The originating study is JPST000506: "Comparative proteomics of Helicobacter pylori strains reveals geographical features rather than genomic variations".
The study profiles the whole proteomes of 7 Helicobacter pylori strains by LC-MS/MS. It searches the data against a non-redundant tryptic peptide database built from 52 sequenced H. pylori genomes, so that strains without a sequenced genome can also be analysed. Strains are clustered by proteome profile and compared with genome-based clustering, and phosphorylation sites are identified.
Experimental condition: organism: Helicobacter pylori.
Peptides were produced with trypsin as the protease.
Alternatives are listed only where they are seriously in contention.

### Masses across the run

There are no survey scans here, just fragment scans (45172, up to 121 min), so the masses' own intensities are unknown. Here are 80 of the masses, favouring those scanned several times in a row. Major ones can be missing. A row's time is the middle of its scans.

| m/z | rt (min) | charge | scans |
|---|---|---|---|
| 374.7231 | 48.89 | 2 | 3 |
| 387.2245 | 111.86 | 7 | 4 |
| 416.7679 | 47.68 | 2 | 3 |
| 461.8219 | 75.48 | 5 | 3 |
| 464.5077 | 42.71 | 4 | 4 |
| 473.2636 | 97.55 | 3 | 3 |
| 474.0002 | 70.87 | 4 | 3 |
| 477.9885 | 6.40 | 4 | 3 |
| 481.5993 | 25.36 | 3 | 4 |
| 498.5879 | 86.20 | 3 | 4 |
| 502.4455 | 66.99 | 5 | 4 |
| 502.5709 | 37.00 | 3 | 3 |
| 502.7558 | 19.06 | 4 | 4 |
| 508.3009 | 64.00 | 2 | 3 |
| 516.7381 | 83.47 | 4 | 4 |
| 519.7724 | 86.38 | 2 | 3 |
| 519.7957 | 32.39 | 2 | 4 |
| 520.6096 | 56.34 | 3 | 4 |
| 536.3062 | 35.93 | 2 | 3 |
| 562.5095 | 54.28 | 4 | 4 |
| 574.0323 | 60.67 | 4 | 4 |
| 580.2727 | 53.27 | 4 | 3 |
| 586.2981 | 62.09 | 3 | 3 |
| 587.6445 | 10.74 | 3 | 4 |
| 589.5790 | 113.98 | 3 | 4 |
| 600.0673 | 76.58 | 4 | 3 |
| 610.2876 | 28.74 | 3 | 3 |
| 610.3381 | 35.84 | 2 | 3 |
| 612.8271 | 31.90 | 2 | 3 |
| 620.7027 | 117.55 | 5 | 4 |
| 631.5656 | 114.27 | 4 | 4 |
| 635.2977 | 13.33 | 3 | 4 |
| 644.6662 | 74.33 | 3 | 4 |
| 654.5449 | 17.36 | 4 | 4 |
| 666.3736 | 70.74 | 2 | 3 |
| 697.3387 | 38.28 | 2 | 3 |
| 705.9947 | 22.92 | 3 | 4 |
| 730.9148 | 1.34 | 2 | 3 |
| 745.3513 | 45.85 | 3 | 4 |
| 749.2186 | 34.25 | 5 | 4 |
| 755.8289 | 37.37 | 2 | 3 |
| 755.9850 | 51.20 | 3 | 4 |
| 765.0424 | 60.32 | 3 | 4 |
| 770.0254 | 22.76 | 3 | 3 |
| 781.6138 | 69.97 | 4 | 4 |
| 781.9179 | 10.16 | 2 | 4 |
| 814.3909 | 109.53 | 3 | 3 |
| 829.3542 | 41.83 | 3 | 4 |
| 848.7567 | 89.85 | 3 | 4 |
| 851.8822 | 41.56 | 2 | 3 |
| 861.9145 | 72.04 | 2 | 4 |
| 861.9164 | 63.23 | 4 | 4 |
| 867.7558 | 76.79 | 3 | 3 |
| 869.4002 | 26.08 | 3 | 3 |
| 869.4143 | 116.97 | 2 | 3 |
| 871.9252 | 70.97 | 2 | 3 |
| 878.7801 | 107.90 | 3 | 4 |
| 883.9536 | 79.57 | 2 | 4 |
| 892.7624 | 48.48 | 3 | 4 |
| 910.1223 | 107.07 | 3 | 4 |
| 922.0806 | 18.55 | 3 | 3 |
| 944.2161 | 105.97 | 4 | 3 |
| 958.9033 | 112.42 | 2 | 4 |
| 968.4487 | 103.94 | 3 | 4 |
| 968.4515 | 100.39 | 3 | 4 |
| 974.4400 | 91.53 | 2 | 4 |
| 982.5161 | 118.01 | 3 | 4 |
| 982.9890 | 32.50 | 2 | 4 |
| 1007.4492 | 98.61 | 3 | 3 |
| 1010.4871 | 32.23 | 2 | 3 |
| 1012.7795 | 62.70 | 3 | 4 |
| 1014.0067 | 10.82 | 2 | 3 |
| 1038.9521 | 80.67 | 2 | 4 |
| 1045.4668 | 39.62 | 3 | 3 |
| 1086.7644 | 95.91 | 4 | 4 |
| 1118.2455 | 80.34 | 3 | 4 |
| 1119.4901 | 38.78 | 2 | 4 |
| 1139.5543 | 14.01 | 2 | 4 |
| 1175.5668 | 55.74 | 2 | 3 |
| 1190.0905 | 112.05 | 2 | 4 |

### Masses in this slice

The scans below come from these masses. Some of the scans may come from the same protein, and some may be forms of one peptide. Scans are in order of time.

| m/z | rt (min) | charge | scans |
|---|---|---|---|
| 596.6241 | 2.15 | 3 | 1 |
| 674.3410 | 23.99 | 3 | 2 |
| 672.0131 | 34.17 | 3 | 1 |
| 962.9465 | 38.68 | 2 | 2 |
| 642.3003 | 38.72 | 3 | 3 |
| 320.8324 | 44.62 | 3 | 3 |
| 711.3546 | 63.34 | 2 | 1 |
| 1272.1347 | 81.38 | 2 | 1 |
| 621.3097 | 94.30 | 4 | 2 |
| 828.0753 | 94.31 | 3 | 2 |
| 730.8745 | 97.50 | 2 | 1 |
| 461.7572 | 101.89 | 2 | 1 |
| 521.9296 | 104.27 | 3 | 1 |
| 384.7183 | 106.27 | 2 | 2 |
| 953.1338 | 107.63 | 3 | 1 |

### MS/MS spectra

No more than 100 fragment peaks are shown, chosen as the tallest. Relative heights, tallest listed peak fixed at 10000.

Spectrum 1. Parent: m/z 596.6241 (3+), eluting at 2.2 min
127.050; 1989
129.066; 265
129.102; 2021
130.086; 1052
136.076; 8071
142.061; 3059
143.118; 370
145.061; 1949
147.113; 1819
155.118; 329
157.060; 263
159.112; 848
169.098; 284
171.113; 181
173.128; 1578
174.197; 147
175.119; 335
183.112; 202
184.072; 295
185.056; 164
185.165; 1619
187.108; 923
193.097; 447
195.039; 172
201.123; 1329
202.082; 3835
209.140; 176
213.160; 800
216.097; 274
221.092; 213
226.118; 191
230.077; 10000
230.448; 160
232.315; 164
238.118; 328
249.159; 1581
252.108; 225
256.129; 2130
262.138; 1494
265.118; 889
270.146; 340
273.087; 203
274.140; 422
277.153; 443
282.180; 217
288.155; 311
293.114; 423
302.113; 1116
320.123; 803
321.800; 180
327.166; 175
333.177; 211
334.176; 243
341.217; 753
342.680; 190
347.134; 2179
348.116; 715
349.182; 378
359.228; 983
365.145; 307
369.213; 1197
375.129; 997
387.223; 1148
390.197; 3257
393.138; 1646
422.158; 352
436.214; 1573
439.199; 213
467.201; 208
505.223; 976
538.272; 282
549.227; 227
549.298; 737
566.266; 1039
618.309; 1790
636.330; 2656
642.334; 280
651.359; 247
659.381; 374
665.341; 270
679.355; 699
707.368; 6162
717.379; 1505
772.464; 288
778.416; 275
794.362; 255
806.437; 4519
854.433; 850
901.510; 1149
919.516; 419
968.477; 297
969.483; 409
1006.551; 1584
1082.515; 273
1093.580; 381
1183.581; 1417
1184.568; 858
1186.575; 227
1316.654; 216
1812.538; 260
Sequences that fit:
1. (+57.02)-DGYIVTNNHVIDGADK (fair)
2. D(+57.02)GYIVTNNHVIDGADK (speculative)
Marked peaks (first sequence):
m/z 147.113: y1
m/z 262.138: y2
m/z 333.177: y3
m/z 390.197: y4
m/z 505.223: y5
m/z 618.309: y6
m/z 717.379: y7
m/z 854.433: y8
m/z 968.477: y9
m/z 1082.515: y10
m/z 1183.581: y11
m/z 230.077: b2
m/z 393.138: b3
m/z 129.102: y1-18
m/z 130.086: y1-17
m/z 375.129: b3-18
m/z 145.061: a1
m/z 202.082: a2
m/z 365.145: a3
m/z 129.066: internal GA
m/z 173.128: internal VT-28
m/z 183.112: internal VT-18
m/z 185.165: internal IV-28
m/z 193.097: internal GY-28
m/z 201.123: internal VT
m/z 213.160: internal IV
m/z 216.097: internal TN
m/z 221.092: internal GY
m/z 249.159: internal YI-28
m/z 252.108: internal NH
m/z 277.153: internal YI
m/z 334.176: internal GYI
m/z 467.201: internal TNNH
m/z 136.076: Y immonium
m/z 1184.568: y11 M+1

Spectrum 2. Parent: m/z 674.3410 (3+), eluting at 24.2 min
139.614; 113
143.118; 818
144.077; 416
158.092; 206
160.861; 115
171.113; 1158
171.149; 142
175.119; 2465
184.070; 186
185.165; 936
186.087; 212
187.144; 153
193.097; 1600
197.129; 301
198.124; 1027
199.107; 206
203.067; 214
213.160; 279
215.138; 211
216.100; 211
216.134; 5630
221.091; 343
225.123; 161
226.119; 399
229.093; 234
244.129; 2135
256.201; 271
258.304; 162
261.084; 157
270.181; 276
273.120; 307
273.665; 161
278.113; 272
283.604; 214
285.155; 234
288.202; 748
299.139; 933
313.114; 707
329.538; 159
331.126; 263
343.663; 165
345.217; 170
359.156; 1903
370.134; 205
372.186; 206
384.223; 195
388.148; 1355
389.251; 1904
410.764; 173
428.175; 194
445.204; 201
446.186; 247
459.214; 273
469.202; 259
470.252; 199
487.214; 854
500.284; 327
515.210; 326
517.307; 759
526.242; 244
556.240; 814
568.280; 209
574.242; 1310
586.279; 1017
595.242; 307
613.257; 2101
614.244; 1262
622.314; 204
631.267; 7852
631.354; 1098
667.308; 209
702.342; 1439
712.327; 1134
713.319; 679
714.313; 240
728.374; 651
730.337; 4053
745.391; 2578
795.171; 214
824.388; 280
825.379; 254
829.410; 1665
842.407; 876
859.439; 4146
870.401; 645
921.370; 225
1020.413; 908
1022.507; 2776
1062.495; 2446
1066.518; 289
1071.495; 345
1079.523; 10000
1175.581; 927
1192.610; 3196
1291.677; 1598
Sequences that fit:
1. (+57.02)-SVDSQGVVIGYNNNQTLR (fair)
Marked peaks:
m/z 175.119: y1
m/z 288.202: y2
m/z 389.251: y3
m/z 517.307: y4
m/z 631.354: y5
m/z 745.391: y6
m/z 859.439: y7
m/z 1022.507: y8
m/z 1079.523: y9
m/z 1192.610: y10
m/z 1291.677: y11
m/z 244.129: b2
m/z 359.156: b3
m/z 446.186: b4
m/z 574.242: b5
m/z 631.267: b6
m/z 730.337: b7
m/z 829.410: b8
m/z 158.092: y1-17
m/z 500.284: y4-17
m/z 728.374: y6-17
m/z 842.407: y7-17
m/z 1062.495: y9-17
m/z 1175.581: y10-17
m/z 226.119: b2-18
m/z 428.175: b4-18
m/z 556.240: b5-18
m/z 613.257: b6-18
m/z 614.244: b6-17
m/z 712.327: b7-18
m/z 713.319: b7-17
m/z 216.134: a2
m/z 702.342: a7
m/z 143.118: internal IG-28
m/z 171.113: internal IG
m/z 185.165: internal VI-28
m/z 186.087: internal QG
m/z 187.144: internal TL-28
m/z 193.097: internal GY-28
m/z 197.129: internal TL-18
m/z 203.067: internal DS
m/z 213.160: internal VI
m/z 215.138: internal TL
m/z 216.100: internal SQ
m/z 221.091: internal GY
m/z 229.093: internal NN
m/z 270.181: internal VIG
m/z 273.120: internal SQG
m/z 278.113: internal YN
m/z 285.155: internal QGV
m/z 313.114: internal DSQ-18
m/z 331.126: internal DSQ
m/z 372.186: internal SQGV
m/z 384.223: internal QGVV
m/z 388.148: internal DSQG
m/z 714.313: b7-17 M+1

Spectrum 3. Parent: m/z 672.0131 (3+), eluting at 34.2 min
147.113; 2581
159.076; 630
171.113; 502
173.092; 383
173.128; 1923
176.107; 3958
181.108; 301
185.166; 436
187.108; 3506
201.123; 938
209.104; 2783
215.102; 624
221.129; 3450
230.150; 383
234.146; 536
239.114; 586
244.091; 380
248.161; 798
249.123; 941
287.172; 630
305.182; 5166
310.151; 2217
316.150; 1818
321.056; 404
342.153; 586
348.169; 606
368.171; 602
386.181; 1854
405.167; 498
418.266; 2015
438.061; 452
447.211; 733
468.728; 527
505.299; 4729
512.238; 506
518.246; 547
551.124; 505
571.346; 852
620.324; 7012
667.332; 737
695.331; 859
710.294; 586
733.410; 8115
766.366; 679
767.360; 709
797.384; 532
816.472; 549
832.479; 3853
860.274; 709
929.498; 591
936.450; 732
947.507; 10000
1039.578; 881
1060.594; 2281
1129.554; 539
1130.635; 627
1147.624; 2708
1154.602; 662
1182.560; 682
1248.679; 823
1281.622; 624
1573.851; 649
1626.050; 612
Sequences that fit:
1. FTHATHATSIDVIDSLGTK (firm)
Marked peaks:
m/z 147.113: y1
m/z 248.161: y2
m/z 305.182: y3
m/z 418.266: y4
m/z 505.299: y5
m/z 620.324: y6
m/z 733.410: y7
m/z 832.479: y8
m/z 947.507: y9
m/z 1060.594: y10
m/z 1147.624: y11
m/z 1248.679: y12
m/z 249.123: b2
m/z 386.181: b3
m/z 695.331: b6
m/z 348.169: b6^2
m/z 766.366: b7
m/z 1182.560: b11
m/z 1281.622: b12
m/z 230.150: y2-18
m/z 287.172: y3-18
m/z 201.123: y4-17^2
m/z 929.498: y9-18
m/z 368.171: b3-18
m/z 221.129: a2
m/z 667.332: a6
m/z 159.076: internal GT
m/z 171.113: internal LG
m/z 173.092: internal AT
m/z 181.108: internal HA-28
m/z 187.108: internal DV-28
m/z 209.104: internal HA
m/z 215.102: internal DV
m/z 239.114: internal TH
m/z 310.151: internal THA
m/z 316.150: internal SID
m/z 447.211: internal HATH

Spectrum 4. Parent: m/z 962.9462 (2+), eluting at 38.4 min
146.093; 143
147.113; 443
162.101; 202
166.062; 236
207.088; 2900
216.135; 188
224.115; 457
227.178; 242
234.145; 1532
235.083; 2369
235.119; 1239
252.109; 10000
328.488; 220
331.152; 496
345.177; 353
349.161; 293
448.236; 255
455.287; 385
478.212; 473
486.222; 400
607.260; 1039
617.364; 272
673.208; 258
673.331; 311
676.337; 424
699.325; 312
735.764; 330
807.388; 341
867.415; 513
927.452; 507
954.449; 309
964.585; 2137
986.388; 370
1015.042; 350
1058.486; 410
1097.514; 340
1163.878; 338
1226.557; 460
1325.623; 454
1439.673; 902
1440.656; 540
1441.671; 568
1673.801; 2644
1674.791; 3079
Sequences that fit:
1. HNPHNVEVMFLEDESK (firm)
Marked peaks:
m/z 147.113: y1
m/z 234.145: y2
m/z 478.212: y4
m/z 607.260: y5
m/z 867.415: y7
m/z 1097.514: y9
m/z 1226.557: y10
m/z 1325.623: y11
m/z 1439.673: y12
m/z 1673.801: y14
m/z 252.109: b2
m/z 349.161: b3
m/z 486.222: b4
m/z 699.325: b6
m/z 927.452: b8
m/z 1058.486: b9
m/z 216.135: y2-18
m/z 345.177: y3-18
m/z 235.083: b2-17
m/z 331.152: b3-18
m/z 224.115: a2
m/z 954.449: prec-17^2
m/z 235.119: internal PH
m/z 448.236: internal PHNV
m/z 676.337: internal PHNVEV
m/z 1440.656: y12 M+1
m/z 1441.671: y12 M+2
m/z 1674.791: y14 M+1

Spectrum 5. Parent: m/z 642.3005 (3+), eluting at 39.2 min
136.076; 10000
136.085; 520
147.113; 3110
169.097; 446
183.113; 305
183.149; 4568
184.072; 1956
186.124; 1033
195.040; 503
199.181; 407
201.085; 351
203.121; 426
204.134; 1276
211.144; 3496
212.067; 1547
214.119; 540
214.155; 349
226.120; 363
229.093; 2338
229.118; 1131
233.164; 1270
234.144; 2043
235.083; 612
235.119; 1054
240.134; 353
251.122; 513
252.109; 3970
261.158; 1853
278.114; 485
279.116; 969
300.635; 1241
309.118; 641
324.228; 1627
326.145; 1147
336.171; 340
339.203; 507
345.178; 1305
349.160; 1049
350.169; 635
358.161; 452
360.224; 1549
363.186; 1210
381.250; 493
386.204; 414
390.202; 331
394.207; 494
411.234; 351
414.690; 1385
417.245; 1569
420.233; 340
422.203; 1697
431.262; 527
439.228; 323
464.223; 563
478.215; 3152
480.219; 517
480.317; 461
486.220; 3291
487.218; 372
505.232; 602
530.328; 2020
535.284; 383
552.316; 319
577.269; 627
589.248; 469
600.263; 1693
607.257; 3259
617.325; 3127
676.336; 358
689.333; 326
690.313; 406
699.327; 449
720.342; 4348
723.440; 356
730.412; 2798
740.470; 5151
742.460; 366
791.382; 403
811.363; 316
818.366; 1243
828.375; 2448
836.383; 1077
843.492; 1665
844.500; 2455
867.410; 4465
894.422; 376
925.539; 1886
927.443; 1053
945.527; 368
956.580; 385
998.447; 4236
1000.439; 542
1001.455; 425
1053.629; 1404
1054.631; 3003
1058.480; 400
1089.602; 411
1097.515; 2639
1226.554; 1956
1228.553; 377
The same neutral mass as scan 4, in a different charge state. Shared peaks include that scan's b9, y1, y2, y4, y5, y7, y9 and y10.
Sequences that fit:
1. HNPHNVEVMFLEDESK (firm)
Marked peaks:
m/z 147.113: y1
m/z 234.144: y2
m/z 363.186: y3
m/z 478.215: y4
m/z 607.257: y5
m/z 720.342: y6
m/z 867.410: y7
m/z 998.447: y8
m/z 1097.515: y9
m/z 1226.554: y10
m/z 894.422: y15^2
m/z 252.109: b2
m/z 349.160: b3
m/z 486.220: b4
m/z 600.263: b5
m/z 300.635: b5^2
m/z 699.327: b6
m/z 350.169: b6^2
m/z 828.375: b7
m/z 414.690: b7^2
m/z 927.443: b8
m/z 464.223: b8^2
m/z 1058.480: b9
m/z 345.178: y3-18
m/z 589.248: y5-18
m/z 235.083: b2-17
m/z 358.161: internal LED
m/z 390.202: internal FLE
m/z 480.219: internal HNVE
m/z 505.232: internal FLED
m/z 577.269: internal PHNVE
m/z 676.336: internal PHNVEV
m/z 487.218: b4 M+1

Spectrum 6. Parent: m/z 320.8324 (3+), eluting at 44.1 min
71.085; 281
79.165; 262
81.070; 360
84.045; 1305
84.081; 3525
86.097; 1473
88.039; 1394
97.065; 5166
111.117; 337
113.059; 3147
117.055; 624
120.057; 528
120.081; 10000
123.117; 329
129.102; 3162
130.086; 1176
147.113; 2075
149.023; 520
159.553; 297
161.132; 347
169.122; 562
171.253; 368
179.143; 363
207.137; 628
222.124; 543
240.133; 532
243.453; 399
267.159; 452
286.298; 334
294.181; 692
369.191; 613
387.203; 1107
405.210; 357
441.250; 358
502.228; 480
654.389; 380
Sequences that fit:
1. EKFDFFK (firm)
Marked peaks:
m/z 147.113: y1
m/z 294.181: y2
m/z 441.250: y3
m/z 405.210: b3
m/z 129.102: y1-18
m/z 130.086: y1-17
m/z 240.133: b2-18
m/z 387.203: b3-18
m/z 502.228: b4-18
m/z 84.045: E-18 immonium
m/z 84.081: K-17 immonium
m/z 88.039: D immonium
m/z 120.081: F immonium

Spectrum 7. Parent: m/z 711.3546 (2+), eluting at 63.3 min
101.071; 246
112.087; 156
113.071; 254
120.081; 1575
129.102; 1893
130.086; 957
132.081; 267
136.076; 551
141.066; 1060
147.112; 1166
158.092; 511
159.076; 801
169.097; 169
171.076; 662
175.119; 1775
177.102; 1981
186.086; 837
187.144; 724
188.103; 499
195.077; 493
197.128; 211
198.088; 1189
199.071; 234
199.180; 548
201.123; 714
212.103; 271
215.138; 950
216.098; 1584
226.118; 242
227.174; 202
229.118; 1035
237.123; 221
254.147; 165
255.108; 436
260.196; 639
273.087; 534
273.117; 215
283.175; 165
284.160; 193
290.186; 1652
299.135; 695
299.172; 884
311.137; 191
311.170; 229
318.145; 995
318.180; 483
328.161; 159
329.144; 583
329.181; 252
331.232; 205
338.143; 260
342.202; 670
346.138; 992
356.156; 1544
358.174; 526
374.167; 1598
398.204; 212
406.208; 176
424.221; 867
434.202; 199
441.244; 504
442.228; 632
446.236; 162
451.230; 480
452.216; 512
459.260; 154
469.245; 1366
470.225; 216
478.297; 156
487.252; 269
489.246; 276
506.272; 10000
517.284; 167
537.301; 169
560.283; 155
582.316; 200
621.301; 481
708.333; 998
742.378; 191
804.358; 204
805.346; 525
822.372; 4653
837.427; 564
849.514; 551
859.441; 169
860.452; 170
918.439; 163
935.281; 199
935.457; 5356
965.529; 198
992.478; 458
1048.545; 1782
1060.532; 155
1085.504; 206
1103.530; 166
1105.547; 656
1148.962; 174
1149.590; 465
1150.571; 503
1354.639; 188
Sequences that fit:
1. GTNTLINSDPFSR (firm)
Marked peaks:
m/z 175.119: y1
m/z 506.272: y4
m/z 621.301: y5
m/z 708.333: y6
m/z 822.372: y7
m/z 935.457: y8
m/z 1048.545: y9
m/z 1149.590: y10
m/z 159.076: b2
m/z 273.117: b3
m/z 374.167: b4
m/z 487.252: b5
m/z 158.092: y1-17
m/z 489.246: y4-17
m/z 804.358: y7-18
m/z 805.346: y7-17
m/z 918.439: y8-17
m/z 141.066: b2-18
m/z 255.108: b3-18
m/z 356.156: b4-18
m/z 469.245: b5-18
m/z 470.225: b5-17
m/z 459.260: a5
m/z 187.144: internal TL-28
m/z 188.103: internal TN-28
m/z 197.128: internal TL-18
m/z 198.088: internal TN-18
m/z 199.180: internal LI-28
m/z 215.138: internal TL
m/z 216.098: internal TN
m/z 227.174: internal LI
m/z 311.170: internal NTL-18
m/z 329.181: internal NTL
m/z 112.087: R-17 immonium
m/z 120.081: F immonium

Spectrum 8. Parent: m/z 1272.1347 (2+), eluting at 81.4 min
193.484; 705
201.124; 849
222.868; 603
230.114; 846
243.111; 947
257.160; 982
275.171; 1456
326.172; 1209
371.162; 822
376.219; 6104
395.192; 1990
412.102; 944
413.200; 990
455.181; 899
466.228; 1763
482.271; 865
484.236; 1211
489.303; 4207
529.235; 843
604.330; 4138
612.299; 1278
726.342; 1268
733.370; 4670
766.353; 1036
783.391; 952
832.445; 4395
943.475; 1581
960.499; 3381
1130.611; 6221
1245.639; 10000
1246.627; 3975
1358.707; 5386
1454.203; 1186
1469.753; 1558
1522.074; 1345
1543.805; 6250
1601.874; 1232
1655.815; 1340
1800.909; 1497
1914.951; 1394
Sequences that fit:
1. ETISAQNGAQGQLN(+0.98)GLQVEDLTQK (good)
Marked peaks:
m/z 275.171: y2
m/z 376.219: y3
m/z 489.303: y4
m/z 604.330: y5
m/z 733.370: y6
m/z 832.445: y7
m/z 960.499: y8
m/z 1130.611: y10
m/z 1245.639: y11
m/z 1358.707: y12
m/z 1543.805: y14
m/z 257.160: y2-18
m/z 943.475: y8-17
m/z 1469.753: y13-17
m/z 326.172: b3-18
m/z 413.200: b4-18
m/z 484.236: b5-18
m/z 612.299: b6-18
m/z 726.342: b7-18
m/z 201.124: internal IS
m/z 230.114: internal TQ
m/z 243.111: internal QN
m/z 371.162: internal AQNG
m/z 1246.627: y11 M+1

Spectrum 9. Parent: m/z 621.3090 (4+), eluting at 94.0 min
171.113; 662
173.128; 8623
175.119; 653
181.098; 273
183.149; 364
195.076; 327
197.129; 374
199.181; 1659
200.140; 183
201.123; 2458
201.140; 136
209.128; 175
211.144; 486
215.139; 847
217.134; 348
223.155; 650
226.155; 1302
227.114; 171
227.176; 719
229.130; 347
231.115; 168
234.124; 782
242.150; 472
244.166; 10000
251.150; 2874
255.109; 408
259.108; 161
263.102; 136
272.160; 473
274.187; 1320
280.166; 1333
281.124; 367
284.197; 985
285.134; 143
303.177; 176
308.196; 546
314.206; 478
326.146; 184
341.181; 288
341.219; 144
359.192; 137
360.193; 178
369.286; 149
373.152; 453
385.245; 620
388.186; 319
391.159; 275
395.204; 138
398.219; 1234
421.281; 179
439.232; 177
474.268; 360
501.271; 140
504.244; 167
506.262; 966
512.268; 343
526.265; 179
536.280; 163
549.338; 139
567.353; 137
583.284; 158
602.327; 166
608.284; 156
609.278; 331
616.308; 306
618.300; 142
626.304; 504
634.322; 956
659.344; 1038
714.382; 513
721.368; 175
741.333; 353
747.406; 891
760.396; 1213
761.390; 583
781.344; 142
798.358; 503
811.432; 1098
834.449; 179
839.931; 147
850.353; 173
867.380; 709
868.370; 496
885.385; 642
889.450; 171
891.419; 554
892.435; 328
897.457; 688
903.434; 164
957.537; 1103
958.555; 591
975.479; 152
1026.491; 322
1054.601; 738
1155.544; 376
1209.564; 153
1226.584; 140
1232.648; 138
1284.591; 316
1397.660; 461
Sequences that fit: unidentified

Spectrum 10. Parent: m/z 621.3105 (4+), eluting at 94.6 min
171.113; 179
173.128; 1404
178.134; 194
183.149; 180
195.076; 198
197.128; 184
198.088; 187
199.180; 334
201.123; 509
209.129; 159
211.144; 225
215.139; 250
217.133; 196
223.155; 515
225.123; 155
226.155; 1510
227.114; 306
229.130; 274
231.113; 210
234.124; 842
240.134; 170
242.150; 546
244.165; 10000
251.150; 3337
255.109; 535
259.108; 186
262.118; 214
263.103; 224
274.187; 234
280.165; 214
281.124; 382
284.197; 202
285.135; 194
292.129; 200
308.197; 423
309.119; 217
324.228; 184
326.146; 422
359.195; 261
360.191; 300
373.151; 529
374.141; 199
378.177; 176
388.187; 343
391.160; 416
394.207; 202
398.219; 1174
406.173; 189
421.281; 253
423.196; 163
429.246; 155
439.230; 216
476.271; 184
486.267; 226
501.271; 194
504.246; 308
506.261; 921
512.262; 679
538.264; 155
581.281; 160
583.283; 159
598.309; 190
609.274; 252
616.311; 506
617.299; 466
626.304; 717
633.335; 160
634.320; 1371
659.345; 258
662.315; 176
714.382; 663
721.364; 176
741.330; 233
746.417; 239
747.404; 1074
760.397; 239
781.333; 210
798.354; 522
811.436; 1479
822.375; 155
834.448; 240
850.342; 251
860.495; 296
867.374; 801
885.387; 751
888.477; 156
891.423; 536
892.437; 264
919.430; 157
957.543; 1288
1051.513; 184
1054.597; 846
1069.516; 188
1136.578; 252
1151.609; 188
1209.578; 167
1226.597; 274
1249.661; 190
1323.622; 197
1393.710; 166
Sequences that fit:
1. LHFNNDGSLAGM(+57.02)NPPLLQFDPK (fair)
Marked peaks:
m/z 244.165: y2
m/z 359.195: y3
m/z 506.261: y4
m/z 634.320: y5
m/z 747.404: y6
m/z 860.495: y7
m/z 957.543: y8
m/z 1054.597: y9
m/z 251.150: b2
m/z 398.219: b3
m/z 512.262: b4
m/z 626.304: b5
m/z 741.330: b6
m/z 798.354: b7
m/z 885.387: b8
m/z 1069.516: b10
m/z 226.155: y2-18
m/z 616.311: y5-18
m/z 617.299: y5-17
m/z 1151.609: y10-17
m/z 609.274: b5-17
m/z 781.333: b7-17
m/z 867.374: b8-18
m/z 223.155: a2
m/z 598.309: a5
m/z 173.128: internal SL-28
m/z 183.149: internal PL-28
m/z 201.123: internal SL
m/z 211.144: internal PL
m/z 234.124: internal FN-28
m/z 242.150: internal LQ
m/z 262.118: internal FN
m/z 263.103: internal FD
m/z 285.135: internal HF
m/z 308.197: internal PPL
m/z 324.228: internal PLL
m/z 391.160: internal QFD
m/z 421.281: internal PPLL
m/z 504.246: internal LQFD
m/z 714.382: internal PLLQFD

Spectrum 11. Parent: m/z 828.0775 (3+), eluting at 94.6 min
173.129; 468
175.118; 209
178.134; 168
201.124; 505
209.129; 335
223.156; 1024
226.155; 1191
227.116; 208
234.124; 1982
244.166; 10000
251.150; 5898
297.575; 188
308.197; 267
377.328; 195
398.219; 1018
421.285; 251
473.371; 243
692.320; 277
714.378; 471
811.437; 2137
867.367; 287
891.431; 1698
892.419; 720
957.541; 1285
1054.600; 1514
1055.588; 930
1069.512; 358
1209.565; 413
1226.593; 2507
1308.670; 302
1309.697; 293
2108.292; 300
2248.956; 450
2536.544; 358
Sequences that fit: unknown

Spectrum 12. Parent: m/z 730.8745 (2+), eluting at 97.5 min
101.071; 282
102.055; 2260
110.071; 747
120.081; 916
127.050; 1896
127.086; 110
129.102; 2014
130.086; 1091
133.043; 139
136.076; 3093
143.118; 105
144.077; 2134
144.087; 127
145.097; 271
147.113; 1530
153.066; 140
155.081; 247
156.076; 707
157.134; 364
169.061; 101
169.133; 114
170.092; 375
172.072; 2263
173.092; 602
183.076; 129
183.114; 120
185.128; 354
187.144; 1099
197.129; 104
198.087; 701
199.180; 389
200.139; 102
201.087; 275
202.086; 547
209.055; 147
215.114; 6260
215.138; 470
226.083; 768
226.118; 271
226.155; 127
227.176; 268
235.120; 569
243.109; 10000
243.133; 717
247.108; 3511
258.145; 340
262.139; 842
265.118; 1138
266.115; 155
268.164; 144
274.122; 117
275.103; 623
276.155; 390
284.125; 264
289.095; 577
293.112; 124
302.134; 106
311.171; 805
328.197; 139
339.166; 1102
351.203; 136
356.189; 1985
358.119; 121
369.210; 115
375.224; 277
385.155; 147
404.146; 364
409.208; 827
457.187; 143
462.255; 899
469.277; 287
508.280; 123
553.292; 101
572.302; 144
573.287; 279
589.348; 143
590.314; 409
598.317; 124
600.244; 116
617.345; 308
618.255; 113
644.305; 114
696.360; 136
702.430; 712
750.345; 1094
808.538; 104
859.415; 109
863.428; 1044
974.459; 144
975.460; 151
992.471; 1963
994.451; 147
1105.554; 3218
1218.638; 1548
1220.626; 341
Sequences that fit:
1. (+57.02)-NAIIELC(+57.02)QSVEK (good)
Marked peaks:
m/z 147.113: y1
m/z 276.155: y2
m/z 375.224: y3
m/z 462.255: y4
m/z 590.314: y5
m/z 750.345: y6
m/z 863.428: y7
m/z 992.471: y8
m/z 1105.554: y9
m/z 1218.638: y10
m/z 172.072: b1
m/z 243.109: b2
m/z 356.189: b3
m/z 469.277: b4
m/z 598.317: b5
m/z 129.102: y1-18
m/z 130.086: y1-17
m/z 258.145: y2-18
m/z 572.302: y5-18
m/z 573.287: y5-17
m/z 974.459: y8-18
m/z 226.083: b2-17
m/z 339.166: b3-17
m/z 144.077: a1
m/z 215.114: a2
m/z 328.197: a3
m/z 157.134: internal AI-28
m/z 185.128: internal AI
m/z 199.180: internal II-28
m/z 215.138: internal IE-28
m/z 227.176: internal II
m/z 243.133: internal IE
m/z 274.122: internal LC(+57.02)
m/z 289.095: internal C(+57.02)Q
m/z 101.071: Q immonium
m/z 102.055: E immonium
m/z 133.043: C(cam) immonium
m/z 975.460: y8-18 M+1

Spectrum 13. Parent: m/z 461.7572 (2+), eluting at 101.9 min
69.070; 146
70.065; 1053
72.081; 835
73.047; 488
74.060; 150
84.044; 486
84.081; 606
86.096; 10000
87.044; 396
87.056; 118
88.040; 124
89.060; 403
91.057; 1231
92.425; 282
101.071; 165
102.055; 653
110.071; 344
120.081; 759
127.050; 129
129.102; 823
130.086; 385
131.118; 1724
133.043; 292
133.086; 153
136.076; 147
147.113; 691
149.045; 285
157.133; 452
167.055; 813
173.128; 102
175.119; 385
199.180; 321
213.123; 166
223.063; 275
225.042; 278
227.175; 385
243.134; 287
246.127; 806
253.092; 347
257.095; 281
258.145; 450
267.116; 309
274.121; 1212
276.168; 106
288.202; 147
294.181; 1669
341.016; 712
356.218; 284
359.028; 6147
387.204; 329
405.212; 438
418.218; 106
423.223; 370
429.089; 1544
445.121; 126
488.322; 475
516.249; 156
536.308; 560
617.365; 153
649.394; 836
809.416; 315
Sequences that fit:
1. LC(+57.02)LLEFK (firm)
Marked peaks:
m/z 147.113: y1
m/z 294.181: y2
m/z 423.223: y3
m/z 536.308: y4
m/z 649.394: y5
m/z 809.416: y6
m/z 405.212: y6^2
m/z 274.121: b2
m/z 387.204: b3
m/z 129.102: y1-18
m/z 130.086: y1-17
m/z 276.168: y2-18
m/z 246.127: a2
m/z 199.180: internal LL-28
m/z 227.175: internal LL
m/z 243.134: internal LE
m/z 356.218: internal LLE
m/z 516.249: internal C(+57.02)LLE
m/z 84.044: E-18 immonium
m/z 84.081: K-17 immonium
m/z 86.096: L/I immonium
m/z 102.055: E immonium
m/z 120.081: F immonium
m/z 133.043: C(cam) immonium

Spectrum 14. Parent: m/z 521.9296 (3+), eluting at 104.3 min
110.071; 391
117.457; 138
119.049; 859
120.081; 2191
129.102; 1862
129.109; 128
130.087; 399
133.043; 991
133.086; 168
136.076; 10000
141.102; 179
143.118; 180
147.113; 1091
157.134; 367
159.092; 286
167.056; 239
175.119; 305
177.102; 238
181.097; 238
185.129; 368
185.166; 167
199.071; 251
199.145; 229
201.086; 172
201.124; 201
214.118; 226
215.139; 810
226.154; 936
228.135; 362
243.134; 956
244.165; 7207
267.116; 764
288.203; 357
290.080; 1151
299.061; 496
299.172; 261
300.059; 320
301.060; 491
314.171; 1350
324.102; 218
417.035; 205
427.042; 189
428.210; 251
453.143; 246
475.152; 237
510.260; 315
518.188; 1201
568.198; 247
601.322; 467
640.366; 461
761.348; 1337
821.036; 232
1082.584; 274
Sequences that fit:
1. LEALNVYC(+57.02)EIDPK (firm)
Marked peaks:
m/z 147.113: y1
m/z 244.165: y2
m/z 601.322: y5
m/z 761.348: y6
m/z 243.134: b2
m/z 314.171: b3
m/z 640.366: b6
m/z 129.102: y1-18
m/z 130.087: y1-17
m/z 226.154: y2-18
m/z 215.139: a2
m/z 157.134: internal AL-28
m/z 185.129: internal AL
m/z 201.086: internal EA
m/z 214.118: internal NV
m/z 228.135: internal LN
m/z 290.080: internal C(+57.02)E
m/z 299.172: internal ALN
m/z 324.102: internal YC(+57.02)
m/z 428.210: internal EALN
m/z 453.143: internal YC(+57.02)E
m/z 518.188: internal C(+57.02)EID
m/z 133.043: C(cam) immonium
m/z 136.076: Y immonium

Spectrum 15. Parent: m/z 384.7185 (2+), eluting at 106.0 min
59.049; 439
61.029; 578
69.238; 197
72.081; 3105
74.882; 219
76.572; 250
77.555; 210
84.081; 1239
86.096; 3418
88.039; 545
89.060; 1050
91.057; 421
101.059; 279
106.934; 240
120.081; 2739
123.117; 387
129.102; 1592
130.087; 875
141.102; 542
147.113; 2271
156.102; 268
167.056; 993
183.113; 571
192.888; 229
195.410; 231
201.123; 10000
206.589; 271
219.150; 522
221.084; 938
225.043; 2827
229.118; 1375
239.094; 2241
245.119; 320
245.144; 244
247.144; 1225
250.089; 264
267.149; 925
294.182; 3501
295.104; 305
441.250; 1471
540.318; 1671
Sequences that fit: no peptide assigned

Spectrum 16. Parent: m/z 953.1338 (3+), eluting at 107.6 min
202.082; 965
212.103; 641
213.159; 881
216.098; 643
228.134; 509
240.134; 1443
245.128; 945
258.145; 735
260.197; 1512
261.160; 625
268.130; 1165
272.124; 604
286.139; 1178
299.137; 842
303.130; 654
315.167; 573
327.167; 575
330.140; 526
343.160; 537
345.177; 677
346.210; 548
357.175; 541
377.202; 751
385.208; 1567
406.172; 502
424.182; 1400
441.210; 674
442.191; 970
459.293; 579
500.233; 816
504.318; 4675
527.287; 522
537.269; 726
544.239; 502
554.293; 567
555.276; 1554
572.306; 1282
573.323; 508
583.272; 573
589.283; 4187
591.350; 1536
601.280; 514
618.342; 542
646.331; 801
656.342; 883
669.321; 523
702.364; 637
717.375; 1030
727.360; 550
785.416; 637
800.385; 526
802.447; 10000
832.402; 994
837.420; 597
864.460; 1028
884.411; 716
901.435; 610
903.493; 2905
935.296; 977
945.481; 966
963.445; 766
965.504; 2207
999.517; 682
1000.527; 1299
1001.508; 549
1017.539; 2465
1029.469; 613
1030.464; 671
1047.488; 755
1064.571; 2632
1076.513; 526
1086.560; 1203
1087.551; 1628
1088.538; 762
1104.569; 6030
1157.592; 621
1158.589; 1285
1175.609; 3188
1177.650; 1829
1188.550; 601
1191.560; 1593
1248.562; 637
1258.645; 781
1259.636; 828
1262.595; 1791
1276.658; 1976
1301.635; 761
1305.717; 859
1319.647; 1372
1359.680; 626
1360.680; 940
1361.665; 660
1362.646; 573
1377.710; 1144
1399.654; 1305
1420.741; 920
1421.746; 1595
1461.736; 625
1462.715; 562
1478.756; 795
Sequences that fit:
1. GSLSNLNNTYN(+0.98)SITTTASNTPNSPFLK (fair)
2. GSLSNLN(+0.98)NTYNSITTTASNTPNSPFLK (speculative)
Marked peaks (first sequence):
m/z 260.197: y2
m/z 504.318: y4
m/z 591.350: y5
m/z 802.447: y7
m/z 903.493: y8
m/z 1017.539: y9
m/z 1104.569: y10
m/z 1175.609: y11
m/z 1276.658: y12
m/z 1377.710: y13
m/z 1478.756: y14
m/z 258.145: b3
m/z 345.177: b4
m/z 572.306: b6
m/z 800.385: b8
m/z 901.435: b9
m/z 785.416: y7-17
m/z 999.517: y9-18
m/z 1087.551: y10-17
m/z 1157.592: y11-18
m/z 1158.589: y11-17
m/z 1258.645: y12-18
m/z 1259.636: y12-17
m/z 1359.680: y13-18
m/z 1360.680: y13-17
m/z 1461.736: y14-17
m/z 240.134: b3-18
m/z 327.167: b4-18
m/z 441.210: b5-18
m/z 442.191: b5-17
m/z 554.293: b6-18
m/z 555.276: b6-17
m/z 669.321: b7-17
m/z 884.411: b9-17
m/z 1047.488: b10-17
m/z 1248.562: b12-18
m/z 202.082: internal SN
m/z 212.103: internal PN
m/z 216.098: internal NT
m/z 228.134: internal NL
m/z 245.128: internal PF
m/z 261.160: internal FL
m/z 299.137: internal PNS
m/z 303.130: internal SNT
m/z 315.167: internal LSN
m/z 330.140: internal NNT
m/z 656.342: internal PNSPFL
m/z 1088.538: y10-17 M+1
m/z 1361.665: y13-17 M+1
m/z 1362.646: y13-17 M+2
m/z 1462.715: y14-17 M+1

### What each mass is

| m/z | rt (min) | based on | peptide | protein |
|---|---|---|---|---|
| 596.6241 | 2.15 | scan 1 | (+57.02)-DGYIVTNNHVIDGADK (uncertain) | htrA, if the peptide is right |
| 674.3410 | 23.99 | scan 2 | (+57.02)-SVDSQGVVIGYNNNQTLR (uncertain) | a variant or close relative of hugZ, if the peptide is right |
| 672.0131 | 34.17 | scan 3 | FTHATHATSIDVIDSLGTK | flgE |
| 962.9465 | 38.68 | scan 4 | HNPHNVEVMFLEDESK | a variant or close relative of hugZ |
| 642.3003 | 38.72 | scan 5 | HNPHNVEVMFLEDESK | a variant or close relative of hugZ |
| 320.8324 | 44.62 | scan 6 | EKFDFFK | tpiA |
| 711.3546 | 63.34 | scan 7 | GTNTLINSDPFSR | Toxin (A0A438ZJ49) |
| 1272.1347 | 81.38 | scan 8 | ETISAQNGAQGQLN(+0.98)GLQVEDLTQK | htrA |
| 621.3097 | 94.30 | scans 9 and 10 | LHFNNDGSLAGM(+57.02)NPPLLQFDPK (uncertain) | flgE, if the peptide is right |
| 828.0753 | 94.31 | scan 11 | not assigned | - |
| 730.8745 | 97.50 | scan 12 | (+57.02)-NAIIELC(+57.02)QSVEK | hugZ |
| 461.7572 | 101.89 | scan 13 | LC(+57.02)LLEFK | priA |
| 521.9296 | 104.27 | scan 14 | LEALNVYC(+57.02)EIDPK | glmS |
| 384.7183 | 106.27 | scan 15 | not assigned | - |
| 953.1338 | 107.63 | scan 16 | GSLSNLNNTYN(+0.98)SITTTASNTPNSPFLK (site uncertain) | Putative Outer membrane protein (A0A6F8EKS1) |

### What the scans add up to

- Scans 4, 5 and 12: 2 peptides of Heme oxygenase HugZ (hugZ, O25087) or of its close relatives. Scan 2 may belong here too.